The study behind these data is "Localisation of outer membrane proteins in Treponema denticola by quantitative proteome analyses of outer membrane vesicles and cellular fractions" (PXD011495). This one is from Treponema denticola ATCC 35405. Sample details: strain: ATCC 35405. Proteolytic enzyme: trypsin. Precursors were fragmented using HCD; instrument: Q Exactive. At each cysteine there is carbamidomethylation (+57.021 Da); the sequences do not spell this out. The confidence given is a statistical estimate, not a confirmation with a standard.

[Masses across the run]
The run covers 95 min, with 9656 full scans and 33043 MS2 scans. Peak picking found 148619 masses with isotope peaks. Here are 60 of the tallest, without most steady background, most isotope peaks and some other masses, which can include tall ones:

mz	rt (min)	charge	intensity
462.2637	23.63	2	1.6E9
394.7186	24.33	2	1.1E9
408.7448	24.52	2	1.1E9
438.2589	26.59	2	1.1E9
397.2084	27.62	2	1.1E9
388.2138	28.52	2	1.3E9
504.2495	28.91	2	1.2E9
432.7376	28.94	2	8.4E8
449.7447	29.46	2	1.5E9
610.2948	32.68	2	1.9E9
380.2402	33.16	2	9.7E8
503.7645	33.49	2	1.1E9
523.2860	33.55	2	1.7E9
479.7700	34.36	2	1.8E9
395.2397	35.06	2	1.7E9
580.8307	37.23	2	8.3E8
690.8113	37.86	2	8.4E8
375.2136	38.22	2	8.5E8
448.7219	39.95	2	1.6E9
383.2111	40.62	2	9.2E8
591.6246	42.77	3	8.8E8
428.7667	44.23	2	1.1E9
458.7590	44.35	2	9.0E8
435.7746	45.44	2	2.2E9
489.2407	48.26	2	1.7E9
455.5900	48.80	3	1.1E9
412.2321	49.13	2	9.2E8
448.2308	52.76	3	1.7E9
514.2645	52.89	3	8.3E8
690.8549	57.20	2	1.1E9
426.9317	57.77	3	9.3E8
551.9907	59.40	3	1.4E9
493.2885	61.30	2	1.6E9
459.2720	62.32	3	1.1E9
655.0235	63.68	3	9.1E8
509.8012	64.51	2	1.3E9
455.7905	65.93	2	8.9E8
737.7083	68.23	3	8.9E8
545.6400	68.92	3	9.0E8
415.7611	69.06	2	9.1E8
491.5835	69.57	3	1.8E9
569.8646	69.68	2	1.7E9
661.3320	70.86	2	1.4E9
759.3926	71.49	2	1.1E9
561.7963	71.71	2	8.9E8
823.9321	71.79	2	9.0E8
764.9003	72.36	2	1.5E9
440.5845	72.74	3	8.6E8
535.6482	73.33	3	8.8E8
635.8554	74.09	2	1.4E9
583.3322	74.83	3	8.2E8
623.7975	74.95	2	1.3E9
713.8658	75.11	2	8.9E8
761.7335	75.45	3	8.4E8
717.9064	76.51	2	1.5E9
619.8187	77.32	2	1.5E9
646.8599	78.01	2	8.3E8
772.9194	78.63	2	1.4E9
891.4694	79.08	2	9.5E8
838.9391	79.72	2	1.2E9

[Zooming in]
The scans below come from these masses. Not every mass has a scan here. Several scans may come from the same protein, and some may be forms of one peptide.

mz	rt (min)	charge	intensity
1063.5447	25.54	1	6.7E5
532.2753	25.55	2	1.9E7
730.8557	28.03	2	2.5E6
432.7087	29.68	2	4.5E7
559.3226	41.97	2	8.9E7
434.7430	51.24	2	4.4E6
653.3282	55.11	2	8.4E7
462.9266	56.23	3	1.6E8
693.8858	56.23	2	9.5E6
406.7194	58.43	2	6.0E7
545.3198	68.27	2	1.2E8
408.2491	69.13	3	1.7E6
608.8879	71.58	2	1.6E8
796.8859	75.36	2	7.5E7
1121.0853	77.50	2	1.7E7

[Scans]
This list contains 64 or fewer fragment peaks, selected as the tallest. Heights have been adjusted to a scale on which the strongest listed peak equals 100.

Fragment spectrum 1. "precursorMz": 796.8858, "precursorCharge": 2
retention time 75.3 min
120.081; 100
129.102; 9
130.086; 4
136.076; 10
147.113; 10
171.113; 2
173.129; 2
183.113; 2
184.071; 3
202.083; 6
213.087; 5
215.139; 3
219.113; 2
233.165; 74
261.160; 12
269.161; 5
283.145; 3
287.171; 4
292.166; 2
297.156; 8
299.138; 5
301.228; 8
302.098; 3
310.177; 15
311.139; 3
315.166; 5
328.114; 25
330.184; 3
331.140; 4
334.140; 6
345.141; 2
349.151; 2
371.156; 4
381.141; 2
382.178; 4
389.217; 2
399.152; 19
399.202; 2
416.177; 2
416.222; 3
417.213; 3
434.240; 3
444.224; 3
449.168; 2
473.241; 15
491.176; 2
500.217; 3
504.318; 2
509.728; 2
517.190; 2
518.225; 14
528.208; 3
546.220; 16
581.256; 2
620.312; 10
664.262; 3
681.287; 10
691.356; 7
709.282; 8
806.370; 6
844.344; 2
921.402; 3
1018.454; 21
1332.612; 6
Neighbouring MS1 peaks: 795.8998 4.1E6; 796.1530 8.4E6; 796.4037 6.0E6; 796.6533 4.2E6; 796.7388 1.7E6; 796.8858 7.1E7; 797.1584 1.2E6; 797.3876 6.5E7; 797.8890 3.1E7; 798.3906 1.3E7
Peak assignments:
m/z 147.113: y1
m/z 310.177: y2
m/z 473.241: y3
m/z 620.312: y4
m/z 806.370: y6
m/z 921.402: y7
m/z 1018.454: y8
m/z 509.728: y8++
m/z 1332.612: y12
m/z 261.160: b2
m/z 129.102: y1-H2O
m/z 130.086: y1-NH3
m/z 292.166: y2-H2O
m/z 444.224: b5-H2O
m/z 233.165: a2
m/z 171.113: internal-IG
m/z 184.071: internal-GGS-H2O
m/z 202.083: internal-GGS
m/z 213.087: internal-PD
m/z 219.113: internal-AF
m/z 283.145: internal-FY-CO
m/z 302.098: internal-DDA
m/z 311.139: internal-FY
m/z 315.166: internal-IGGS
m/z 328.114: internal-PDD
m/z 334.140: internal-DAF
m/z 382.178: internal-AFY
m/z 399.152: internal-PDDA
m/z 449.168: internal-DDAF
m/z 546.220: internal-PDDAF
m/z 709.282: internal-PDDAFY
m/z 120.081: Imm-F
m/z 136.076: Imm-Y
Possible sequences:
* FIGGSLPDDAFYYK [confident]
Protein: SsuA/THI5-like domain-containing protein (TDE_0212, Q73R79)

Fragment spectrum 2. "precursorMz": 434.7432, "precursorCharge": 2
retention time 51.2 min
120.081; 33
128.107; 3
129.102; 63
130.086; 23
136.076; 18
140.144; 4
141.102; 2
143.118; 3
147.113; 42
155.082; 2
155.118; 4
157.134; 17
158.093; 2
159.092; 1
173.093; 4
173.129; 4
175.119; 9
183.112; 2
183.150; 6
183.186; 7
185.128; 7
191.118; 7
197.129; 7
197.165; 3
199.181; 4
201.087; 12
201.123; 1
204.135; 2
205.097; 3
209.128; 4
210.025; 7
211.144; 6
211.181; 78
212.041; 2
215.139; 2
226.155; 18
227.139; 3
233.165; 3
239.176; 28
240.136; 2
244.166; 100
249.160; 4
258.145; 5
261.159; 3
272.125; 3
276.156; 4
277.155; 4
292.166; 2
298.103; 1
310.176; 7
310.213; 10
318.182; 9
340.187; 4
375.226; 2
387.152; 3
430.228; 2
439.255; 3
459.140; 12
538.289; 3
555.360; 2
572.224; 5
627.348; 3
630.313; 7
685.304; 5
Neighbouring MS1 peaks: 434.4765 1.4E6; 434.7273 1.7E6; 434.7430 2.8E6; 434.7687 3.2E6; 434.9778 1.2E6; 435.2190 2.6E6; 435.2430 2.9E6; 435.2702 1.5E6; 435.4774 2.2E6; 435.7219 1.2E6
Peak assignments:
m/z 147.113: y1
m/z 244.166: y2
m/z 430.228: y4
m/z 630.313: y6
m/z 239.176: b2
m/z 310.213: b3
m/z 439.255: b4
m/z 129.102: y1-H2O
m/z 130.086: y1-NH3
m/z 226.155: y2-H2O
m/z 227.139: y2-NH3
m/z 211.181: a2
m/z 157.134: internal-LA-CO
m/z 173.093: internal-AE-CO
m/z 185.128: internal-LA
m/z 201.087: internal-AE
m/z 272.125: internal-AEA
m/z 387.152: internal-AEAD
Possible sequences:
* (+26)-VLAEADPK [fairly confident]
Protein: SsuA/THI5-like domain-containing protein (TDE_0212, Q73R79)

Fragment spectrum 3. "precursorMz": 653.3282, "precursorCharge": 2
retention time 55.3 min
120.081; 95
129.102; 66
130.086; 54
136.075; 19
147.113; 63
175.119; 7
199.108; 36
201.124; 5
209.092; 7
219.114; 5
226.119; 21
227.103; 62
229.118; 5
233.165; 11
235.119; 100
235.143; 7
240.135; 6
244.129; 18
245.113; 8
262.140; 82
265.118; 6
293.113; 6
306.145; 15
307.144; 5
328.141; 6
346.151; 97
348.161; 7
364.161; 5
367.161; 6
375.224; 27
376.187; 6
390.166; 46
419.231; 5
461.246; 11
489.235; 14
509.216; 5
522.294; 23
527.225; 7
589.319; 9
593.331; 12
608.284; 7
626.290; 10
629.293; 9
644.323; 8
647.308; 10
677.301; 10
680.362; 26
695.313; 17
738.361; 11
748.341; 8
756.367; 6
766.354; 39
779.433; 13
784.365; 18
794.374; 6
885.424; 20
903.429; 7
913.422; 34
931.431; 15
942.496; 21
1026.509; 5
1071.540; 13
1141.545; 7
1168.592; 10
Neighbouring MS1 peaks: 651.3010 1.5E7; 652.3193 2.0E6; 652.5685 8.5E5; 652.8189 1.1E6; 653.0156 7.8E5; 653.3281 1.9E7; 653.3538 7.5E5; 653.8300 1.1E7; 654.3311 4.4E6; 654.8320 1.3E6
Peak assignments:
m/z 147.113: y1
m/z 262.140: y2
m/z 375.224: y3
m/z 522.294: y4
m/z 593.331: y5
m/z 680.362: y6
m/z 779.433: y7
m/z 942.496: y8
m/z 1071.540: y9
m/z 1168.592: y10
m/z 235.119: b2
m/z 364.161: b3
m/z 527.225: b4
m/z 626.290: b5
m/z 784.365: b7
m/z 931.431: b8
m/z 129.102: y1-H2O
m/z 130.086: y1-NH3
m/z 244.129: y2-H2O
m/z 245.113: y2-NH3
m/z 346.151: b3-H2O
m/z 509.216: b4-H2O
m/z 608.284: b5-H2O
m/z 695.313: b6-H2O
m/z 348.161: b6-H2O++
m/z 766.354: b7-H2O
m/z 913.422: b8-H2O
m/z 1026.509: b9-H2O
m/z 756.367: a7
m/z 644.323: precursor-H2O++
m/z 199.108: internal-PE-CO
m/z 201.124: internal-LD-CO
m/z 209.092: internal-PE-H2O
m/z 219.114: internal-AF
m/z 227.103: internal-PE
m/z 229.118: internal-LD
m/z 265.118: internal-EY-CO
m/z 293.113: internal-EY
m/z 306.145: internal-SAF
m/z 376.187: internal-FLD
m/z 390.166: internal-PEY
m/z 419.231: internal-SAFL
m/z 489.235: internal-PEYV
m/z 647.308: internal-PEYVSA
m/z 120.081: Imm-F
m/z 136.075: Imm-Y
Possible sequences:
* HPEYVSAFLDK [confident]
Protein: SsuA/THI5-like domain-containing protein (TDE_0212, Q73R79)

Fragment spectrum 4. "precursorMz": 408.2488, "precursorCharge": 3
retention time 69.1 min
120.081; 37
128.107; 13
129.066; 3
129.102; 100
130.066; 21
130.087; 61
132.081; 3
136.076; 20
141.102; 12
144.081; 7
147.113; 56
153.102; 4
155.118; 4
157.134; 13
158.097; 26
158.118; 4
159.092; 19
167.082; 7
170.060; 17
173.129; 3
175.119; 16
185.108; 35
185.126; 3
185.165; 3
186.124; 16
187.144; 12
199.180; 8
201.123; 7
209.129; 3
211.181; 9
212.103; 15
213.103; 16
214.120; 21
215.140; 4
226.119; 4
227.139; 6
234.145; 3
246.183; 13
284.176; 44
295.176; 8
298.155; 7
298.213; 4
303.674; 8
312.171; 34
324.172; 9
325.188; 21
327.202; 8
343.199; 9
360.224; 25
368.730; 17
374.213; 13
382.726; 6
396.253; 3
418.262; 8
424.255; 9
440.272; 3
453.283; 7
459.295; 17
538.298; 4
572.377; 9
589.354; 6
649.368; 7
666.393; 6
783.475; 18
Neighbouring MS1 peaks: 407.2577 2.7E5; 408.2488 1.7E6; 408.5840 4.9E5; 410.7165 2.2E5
Peak assignments: no ion series assigned
Possible sequences: unassigned

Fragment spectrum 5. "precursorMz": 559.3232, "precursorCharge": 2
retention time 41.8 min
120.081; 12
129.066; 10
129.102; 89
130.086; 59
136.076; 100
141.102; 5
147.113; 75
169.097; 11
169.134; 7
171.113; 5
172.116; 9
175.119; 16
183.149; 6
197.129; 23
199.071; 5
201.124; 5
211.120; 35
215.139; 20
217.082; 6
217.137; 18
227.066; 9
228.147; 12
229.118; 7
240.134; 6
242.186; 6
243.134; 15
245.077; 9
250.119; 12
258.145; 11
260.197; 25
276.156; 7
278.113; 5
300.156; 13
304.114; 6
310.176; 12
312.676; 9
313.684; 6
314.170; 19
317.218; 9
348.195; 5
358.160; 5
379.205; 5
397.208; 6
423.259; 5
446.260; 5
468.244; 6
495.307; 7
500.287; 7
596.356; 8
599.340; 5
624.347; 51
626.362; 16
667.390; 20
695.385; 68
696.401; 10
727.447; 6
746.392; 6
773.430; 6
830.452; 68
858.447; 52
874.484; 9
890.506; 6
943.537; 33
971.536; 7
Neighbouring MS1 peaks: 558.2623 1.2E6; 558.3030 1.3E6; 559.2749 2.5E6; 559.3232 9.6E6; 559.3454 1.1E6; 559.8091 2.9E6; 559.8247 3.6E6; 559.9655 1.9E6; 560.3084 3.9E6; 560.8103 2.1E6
Peak assignments:
m/z 147.113: y1
m/z 260.197: y2
m/z 423.259: y3
m/z 890.506: y8
m/z 228.147: b2
m/z 495.307: b5
m/z 624.347: b6
m/z 312.676: b6++
m/z 695.385: b7
m/z 348.195: b7++
m/z 858.447: b8
m/z 971.536: b9
m/z 129.102: y1-H2O
m/z 130.086: y1-NH3
m/z 242.186: y2-H2O
m/z 211.120: b2-NH3
m/z 379.205: b4-NH3
m/z 596.356: a6
m/z 667.390: a7
m/z 830.452: a8
m/z 943.537: a9
m/z 141.102: internal-PA-CO
m/z 169.097: internal-PA
m/z 171.113: internal-AV
m/z 201.124: internal-VE-CO
m/z 229.118: internal-VE
m/z 300.156: internal-AVE
m/z 397.208: internal-PAVE
m/z 468.244: internal-PAVEA
m/z 136.076: Imm-Y
Possible sequences:
* ARPAVEAYLK [confident]
Protein: SsuA/THI5-like domain-containing protein (TDE_0212, Q73R79)

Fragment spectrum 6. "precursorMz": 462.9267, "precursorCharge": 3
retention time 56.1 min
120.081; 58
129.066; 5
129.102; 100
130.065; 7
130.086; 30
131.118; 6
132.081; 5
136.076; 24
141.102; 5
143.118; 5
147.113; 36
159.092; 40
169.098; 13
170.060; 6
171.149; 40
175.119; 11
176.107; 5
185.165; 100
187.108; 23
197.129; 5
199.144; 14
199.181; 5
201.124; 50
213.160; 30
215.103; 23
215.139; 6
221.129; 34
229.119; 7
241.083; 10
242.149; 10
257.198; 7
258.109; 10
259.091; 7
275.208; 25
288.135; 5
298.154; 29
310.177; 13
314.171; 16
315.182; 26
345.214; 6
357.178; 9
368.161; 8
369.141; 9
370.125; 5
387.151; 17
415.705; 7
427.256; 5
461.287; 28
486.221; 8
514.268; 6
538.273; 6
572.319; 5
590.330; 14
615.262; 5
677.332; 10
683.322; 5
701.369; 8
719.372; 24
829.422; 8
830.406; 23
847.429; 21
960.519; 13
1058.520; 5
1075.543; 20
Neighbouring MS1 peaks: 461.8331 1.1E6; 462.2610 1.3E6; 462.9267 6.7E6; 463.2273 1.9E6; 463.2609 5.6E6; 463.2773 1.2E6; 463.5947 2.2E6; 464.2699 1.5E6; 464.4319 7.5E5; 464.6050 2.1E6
Peak assignments:
m/z 147.113: y1
m/z 275.208: y2
m/z 461.287: y3
m/z 590.330: y4
m/z 719.372: y5
m/z 847.429: y6
m/z 960.519: y7
m/z 1075.543: y8
m/z 538.273: y8++
m/z 213.160: b2
m/z 427.256: b4
m/z 129.102: y1-H2O
m/z 130.086: y1-NH3
m/z 257.198: y2-H2O
m/z 572.319: y4-H2O
m/z 701.369: y5-H2O
m/z 829.422: y6-H2O
m/z 830.406: y6-NH3
m/z 415.705: y6-NH3++
m/z 1058.520: y8-NH3
m/z 185.165: a2
m/z 314.171: internal-VVD
m/z 357.178: internal-DIQ
m/z 369.141: internal-QEE-H2O
m/z 387.151: internal-QEE
m/z 486.221: internal-DIQE
m/z 159.092: Imm-W
Possible sequences:
* IVVDIQEEWKK [confident]
Protein: SsuA/THI5-like domain-containing protein (TDE_0212, Q73R79)

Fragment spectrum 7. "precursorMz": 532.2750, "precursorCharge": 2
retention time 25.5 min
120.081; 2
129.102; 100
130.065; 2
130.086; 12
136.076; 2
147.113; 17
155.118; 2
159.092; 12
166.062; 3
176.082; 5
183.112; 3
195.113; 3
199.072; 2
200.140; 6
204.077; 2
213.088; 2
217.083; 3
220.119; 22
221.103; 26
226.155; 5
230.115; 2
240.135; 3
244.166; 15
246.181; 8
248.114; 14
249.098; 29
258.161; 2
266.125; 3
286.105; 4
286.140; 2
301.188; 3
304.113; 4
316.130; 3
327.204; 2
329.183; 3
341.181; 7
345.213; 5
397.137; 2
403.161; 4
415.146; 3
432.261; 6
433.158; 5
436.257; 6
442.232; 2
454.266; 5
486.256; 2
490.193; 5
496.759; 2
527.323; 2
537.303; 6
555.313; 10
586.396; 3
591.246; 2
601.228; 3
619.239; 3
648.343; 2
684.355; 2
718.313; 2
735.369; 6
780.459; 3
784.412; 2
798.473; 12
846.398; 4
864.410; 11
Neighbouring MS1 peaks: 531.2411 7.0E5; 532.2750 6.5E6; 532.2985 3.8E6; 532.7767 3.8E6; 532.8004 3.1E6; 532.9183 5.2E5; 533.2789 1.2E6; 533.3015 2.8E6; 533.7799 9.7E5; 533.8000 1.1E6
Peak assignments:
m/z 147.113: y1
m/z 246.181: y2
m/z 432.261: y3
m/z 648.343: y5
m/z 735.369: y6
m/z 864.410: y7
m/z 496.759: y8++
m/z 200.140: b2
m/z 329.183: b3
m/z 129.102: y1-H2O
m/z 130.086: y1-NH3
m/z 846.398: y7-H2O
m/z 183.112: b2-NH3
m/z 301.188: a3
m/z 286.105: internal-ESS-H2O
m/z 304.113: internal-ESS
m/z 403.161: internal-SEW
m/z 433.158: internal-ESSE
m/z 490.193: internal-SSEW
m/z 159.092: Imm-W
Possible sequences:
* AKESSEWVK [confident]
Protein: SsuA/THI5-like domain-containing protein (TDE_0212, Q73R79)

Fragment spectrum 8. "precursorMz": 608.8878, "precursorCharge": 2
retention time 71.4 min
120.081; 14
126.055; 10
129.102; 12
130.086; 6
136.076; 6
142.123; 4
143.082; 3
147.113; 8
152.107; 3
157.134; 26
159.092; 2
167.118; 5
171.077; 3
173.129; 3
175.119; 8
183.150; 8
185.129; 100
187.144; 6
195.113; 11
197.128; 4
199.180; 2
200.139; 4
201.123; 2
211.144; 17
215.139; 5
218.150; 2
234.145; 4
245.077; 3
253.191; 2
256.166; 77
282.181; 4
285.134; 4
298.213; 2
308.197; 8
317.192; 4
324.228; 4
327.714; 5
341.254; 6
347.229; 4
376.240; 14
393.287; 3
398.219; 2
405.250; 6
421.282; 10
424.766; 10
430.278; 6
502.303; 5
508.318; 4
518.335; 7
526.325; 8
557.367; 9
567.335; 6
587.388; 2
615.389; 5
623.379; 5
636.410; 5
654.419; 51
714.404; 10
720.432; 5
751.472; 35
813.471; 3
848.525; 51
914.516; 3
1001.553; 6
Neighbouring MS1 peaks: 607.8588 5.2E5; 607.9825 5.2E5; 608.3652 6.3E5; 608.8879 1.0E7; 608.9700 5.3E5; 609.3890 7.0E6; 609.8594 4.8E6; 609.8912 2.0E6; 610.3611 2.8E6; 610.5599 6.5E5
Peak assignments:
m/z 147.113: y1
m/z 234.145: y2
m/z 347.229: y3
m/z 557.367: y5
m/z 654.419: y6
m/z 327.714: y6++
m/z 751.472: y7
m/z 376.240: y7++
m/z 848.525: y8
m/z 424.766: y8++
m/z 185.129: b2
m/z 256.166: b3
m/z 129.102: y1-H2O
m/z 130.086: y1-NH3
m/z 636.410: y6-H2O
m/z 508.318: y10-NH3++
m/z 167.118: b2-H2O
m/z 157.134: a2
m/z 143.082: internal-AA
m/z 173.129: internal-LS-CO
m/z 183.150: internal-LP-CO
m/z 195.113: internal-PP
m/z 201.123: internal-LS
m/z 211.144: internal-LP
m/z 282.181: internal-ALP
m/z 308.197: internal-LPP
m/z 324.228: internal-PIL
m/z 405.250: internal-LPPP
m/z 421.282: internal-PPIL
m/z 502.303: internal-PPPPI
m/z 518.335: internal-PPPIL
m/z 615.389: internal-PPPPIL
Possible sequences:
* IAALPPPPILSK [confident]
Protein: SsuA/THI5-like domain-containing protein (TDE_0212, Q73R79)

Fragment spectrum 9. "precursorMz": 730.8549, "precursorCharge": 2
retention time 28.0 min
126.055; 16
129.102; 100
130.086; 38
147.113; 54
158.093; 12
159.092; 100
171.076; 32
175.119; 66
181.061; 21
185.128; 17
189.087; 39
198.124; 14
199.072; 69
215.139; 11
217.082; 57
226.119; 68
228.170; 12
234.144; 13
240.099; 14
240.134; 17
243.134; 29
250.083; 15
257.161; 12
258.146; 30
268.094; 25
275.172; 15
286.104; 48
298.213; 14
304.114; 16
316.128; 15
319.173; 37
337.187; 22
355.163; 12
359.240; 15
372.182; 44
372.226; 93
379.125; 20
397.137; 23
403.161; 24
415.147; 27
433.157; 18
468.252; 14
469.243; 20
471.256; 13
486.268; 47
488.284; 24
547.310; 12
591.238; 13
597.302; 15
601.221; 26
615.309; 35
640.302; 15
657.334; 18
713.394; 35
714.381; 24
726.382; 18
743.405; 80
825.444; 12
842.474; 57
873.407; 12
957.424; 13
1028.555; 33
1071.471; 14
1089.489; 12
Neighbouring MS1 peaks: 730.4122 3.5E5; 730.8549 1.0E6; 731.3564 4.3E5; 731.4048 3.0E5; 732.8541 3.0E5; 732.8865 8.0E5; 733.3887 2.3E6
Peak assignments:
m/z 147.113: y1
m/z 275.172: y2
m/z 372.226: y3
m/z 486.268: y4
m/z 615.309: y5
m/z 743.405: y6
m/z 842.474: y7
m/z 1028.555: y8
m/z 217.082: b2
m/z 304.114: b3
m/z 433.157: b4
m/z 1089.489: b9
m/z 129.102: y1-H2O
m/z 130.086: y1-NH3
m/z 257.161: y2-H2O
m/z 258.146: y2-NH3
m/z 469.243: y4-NH3
m/z 597.302: y5-H2O
m/z 726.382: y6-NH3
m/z 825.444: y7-NH3
m/z 657.334: y11-H2O++
m/z 199.072: b2-H2O
m/z 286.104: b3-H2O
m/z 415.147: b4-H2O
m/z 601.221: b5-H2O
m/z 957.424: b8-H2O
m/z 1071.471: b9-H2O
m/z 189.087: a2
m/z 198.124: internal-PQ-CO
m/z 226.119: internal-PQ
m/z 228.170: internal-VK
m/z 316.128: internal-EW
m/z 403.161: internal-SEW
m/z 471.256: internal-VKEN
m/z 159.092: Imm-W
Possible sequences:
* ESSEWVKENPQK [confident]
Protein: SsuA/THI5-like domain-containing protein (TDE_0212, Q73R79)

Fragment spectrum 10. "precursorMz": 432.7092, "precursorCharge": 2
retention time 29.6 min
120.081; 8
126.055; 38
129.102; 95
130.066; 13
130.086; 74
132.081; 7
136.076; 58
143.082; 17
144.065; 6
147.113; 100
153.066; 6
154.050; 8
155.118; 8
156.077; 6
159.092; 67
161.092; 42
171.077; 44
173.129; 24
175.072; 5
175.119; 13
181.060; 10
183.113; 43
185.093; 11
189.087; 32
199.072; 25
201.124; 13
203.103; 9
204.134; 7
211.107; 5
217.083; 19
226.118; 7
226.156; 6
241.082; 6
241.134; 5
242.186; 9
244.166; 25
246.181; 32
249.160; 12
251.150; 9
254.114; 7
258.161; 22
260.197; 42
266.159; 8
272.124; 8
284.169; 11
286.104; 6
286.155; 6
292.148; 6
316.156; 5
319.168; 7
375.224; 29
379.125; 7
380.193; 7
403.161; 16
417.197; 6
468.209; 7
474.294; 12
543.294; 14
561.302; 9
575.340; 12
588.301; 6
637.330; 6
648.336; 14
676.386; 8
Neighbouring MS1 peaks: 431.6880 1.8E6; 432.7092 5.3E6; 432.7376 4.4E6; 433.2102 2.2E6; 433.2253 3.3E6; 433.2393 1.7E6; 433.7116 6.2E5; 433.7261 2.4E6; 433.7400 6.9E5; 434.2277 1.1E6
Peak assignments:
m/z 147.113: y1
m/z 246.181: y2
m/z 561.302: y4
m/z 648.336: y5
m/z 217.083: b2
m/z 129.102: y1-H2O
m/z 130.086: y1-NH3
m/z 543.294: y4-H2O
m/z 316.156: y5-NH3++
m/z 199.072: b2-H2O
m/z 286.104: b3-H2O
m/z 189.087: a2
m/z 403.161: internal-SEW
m/z 159.092: Imm-W
Possible sequences:
* ESSEWVK [tentative]
Protein: SsuA/THI5-like domain-containing protein (TDE_0212, Q73R79), if the peptide is right

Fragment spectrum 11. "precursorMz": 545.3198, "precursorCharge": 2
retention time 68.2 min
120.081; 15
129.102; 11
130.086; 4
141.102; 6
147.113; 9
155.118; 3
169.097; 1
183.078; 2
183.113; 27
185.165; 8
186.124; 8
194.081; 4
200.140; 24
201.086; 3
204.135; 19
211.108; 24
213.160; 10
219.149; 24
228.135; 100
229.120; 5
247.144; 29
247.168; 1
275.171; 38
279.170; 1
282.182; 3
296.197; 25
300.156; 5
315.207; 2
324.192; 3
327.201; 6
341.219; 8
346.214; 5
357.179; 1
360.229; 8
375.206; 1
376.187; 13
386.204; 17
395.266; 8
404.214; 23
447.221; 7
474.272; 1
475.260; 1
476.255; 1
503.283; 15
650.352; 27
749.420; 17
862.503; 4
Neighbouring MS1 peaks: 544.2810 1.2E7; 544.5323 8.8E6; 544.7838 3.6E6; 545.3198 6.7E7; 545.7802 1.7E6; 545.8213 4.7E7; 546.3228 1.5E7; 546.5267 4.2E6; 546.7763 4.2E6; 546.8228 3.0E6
Peak assignments:
m/z 147.113: y1
m/z 204.135: y2
m/z 275.171: y3
m/z 404.214: y4
m/z 503.283: y5
m/z 650.352: y6
m/z 749.420: y7
m/z 862.503: y8
m/z 228.135: b2
m/z 341.219: b3
m/z 129.102: y1-H2O
m/z 130.086: y1-NH3
m/z 186.124: y2-H2O
m/z 386.204: y4-H2O
m/z 211.108: b2-NH3
m/z 324.192: b3-NH3
m/z 200.140: a2
m/z 183.078: internal-EA-H2O
m/z 185.165: internal-IV-CO
m/z 201.086: internal-EA
m/z 213.160: internal-IV
m/z 219.149: internal-VF-CO
m/z 229.120: internal-VE
m/z 247.144: internal-VF
m/z 300.156: internal-VEA
m/z 327.201: internal-NIV
m/z 346.214: internal-VFV
m/z 357.179: internal-VEAG
m/z 360.229: internal-IVF
m/z 376.187: internal-FVE
m/z 447.221: internal-FVEA
m/z 474.272: internal-NIVF
m/z 120.081: Imm-F
Possible sequences:
* LNIVFVEAGK [confident]
Protein: SsuA/THI5-like domain-containing protein (TDE_0212, Q73R79)

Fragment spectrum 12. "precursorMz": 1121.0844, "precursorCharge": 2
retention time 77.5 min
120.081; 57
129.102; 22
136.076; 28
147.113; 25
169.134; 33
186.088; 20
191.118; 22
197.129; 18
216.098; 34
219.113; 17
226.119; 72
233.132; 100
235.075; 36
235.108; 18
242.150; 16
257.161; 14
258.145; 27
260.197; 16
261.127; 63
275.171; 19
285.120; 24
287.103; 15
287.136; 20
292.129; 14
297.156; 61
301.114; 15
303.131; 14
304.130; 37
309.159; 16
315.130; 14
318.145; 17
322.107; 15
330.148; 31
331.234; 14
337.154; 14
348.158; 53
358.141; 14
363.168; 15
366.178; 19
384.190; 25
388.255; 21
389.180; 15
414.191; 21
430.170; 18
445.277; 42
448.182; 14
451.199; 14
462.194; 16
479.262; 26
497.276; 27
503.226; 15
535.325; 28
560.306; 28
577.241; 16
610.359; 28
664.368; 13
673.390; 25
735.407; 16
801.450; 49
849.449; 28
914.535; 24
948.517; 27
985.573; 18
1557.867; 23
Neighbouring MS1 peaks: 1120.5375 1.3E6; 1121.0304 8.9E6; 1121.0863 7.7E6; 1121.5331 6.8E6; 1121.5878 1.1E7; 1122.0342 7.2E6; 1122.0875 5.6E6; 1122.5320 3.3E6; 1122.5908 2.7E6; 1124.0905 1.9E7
Peak assignments:
m/z 147.113: y1
m/z 275.171: y2
m/z 388.255: y3
m/z 535.325: y4
m/z 664.368: y5
m/z 735.407: y6
m/z 849.449: y7
m/z 948.517: y8
m/z 1557.867: y14
m/z 219.113: b2
m/z 363.168: b4
m/z 129.102: y1-H2O
m/z 257.161: y2-H2O
m/z 258.145: y2-NH3
m/z 503.226: b6-H2O
m/z 191.118: a2
m/z 216.098: internal-SGA
m/z 287.136: internal-QAS
m/z 292.129: internal-FSG
m/z 297.156: internal-PQA
m/z 303.131: internal-SGAS
m/z 315.130: internal-NAE
m/z 330.148: internal-SYP-H2O
m/z 348.158: internal-SYP
m/z 384.190: internal-PQAS
m/z 389.180: internal-YPQ
m/z 497.276: internal-PQASL
m/z 610.359: internal-PQASLI
m/z 120.081: Imm-F
m/z 136.076: Imm-Y
Possible sequences:
* AFSGASYPQASLIVNAEFLQK [confident]
Protein: SsuA/THI5-like domain-containing protein (TDE_0212, Q73R79)

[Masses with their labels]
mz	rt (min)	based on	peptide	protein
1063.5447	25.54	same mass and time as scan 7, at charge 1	AKESSEWVK	SsuA/THI5-like domain-containing protein (Q73R79)
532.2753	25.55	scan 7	AKESSEWVK	SsuA/THI5-like domain-containing protein (Q73R79)
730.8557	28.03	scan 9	ESSEWVKENPQK	SsuA/THI5-like domain-containing protein (Q73R79)
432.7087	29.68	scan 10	ESSEWVK (only a guess)	SsuA/THI5-like domain-containing protein (Q73R79), if the peptide is right
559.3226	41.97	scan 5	ARPAVEAYLK	SsuA/THI5-like domain-containing protein (Q73R79)
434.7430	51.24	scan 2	(+26)-VLAEADPK	SsuA/THI5-like domain-containing protein (Q73R79)
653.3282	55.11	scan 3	HPEYVSAFLDK	SsuA/THI5-like domain-containing protein (Q73R79)
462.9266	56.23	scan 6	IVVDIQEEWKK	SsuA/THI5-like domain-containing protein (Q73R79)
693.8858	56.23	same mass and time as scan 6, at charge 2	IVVDIQEEWKK	SsuA/THI5-like domain-containing protein (Q73R79)
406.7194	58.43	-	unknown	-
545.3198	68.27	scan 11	LNIVFVEAGK	SsuA/THI5-like domain-containing protein (Q73R79)
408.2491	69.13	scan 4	unknown	-
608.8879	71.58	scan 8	IAALPPPPILSK	SsuA/THI5-like domain-containing protein (Q73R79)
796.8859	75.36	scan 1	FIGGSLPDDAFYYK	SsuA/THI5-like domain-containing protein (Q73R79)
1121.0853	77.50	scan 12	AFSGASYPQASLIVNAEFLQK	SsuA/THI5-like domain-containing protein (Q73R79)

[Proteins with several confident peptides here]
- Scans 1, 2, 3, 5, 6, 7, 8, 9, 11 and 12: 10 peptides of SsuA/THI5-like domain-containing protein (TDE_0212, Q73R79). These scans cover residues 202-258, 266-277 and 282-323 of its 325 residues. Scan 10 may belong here too.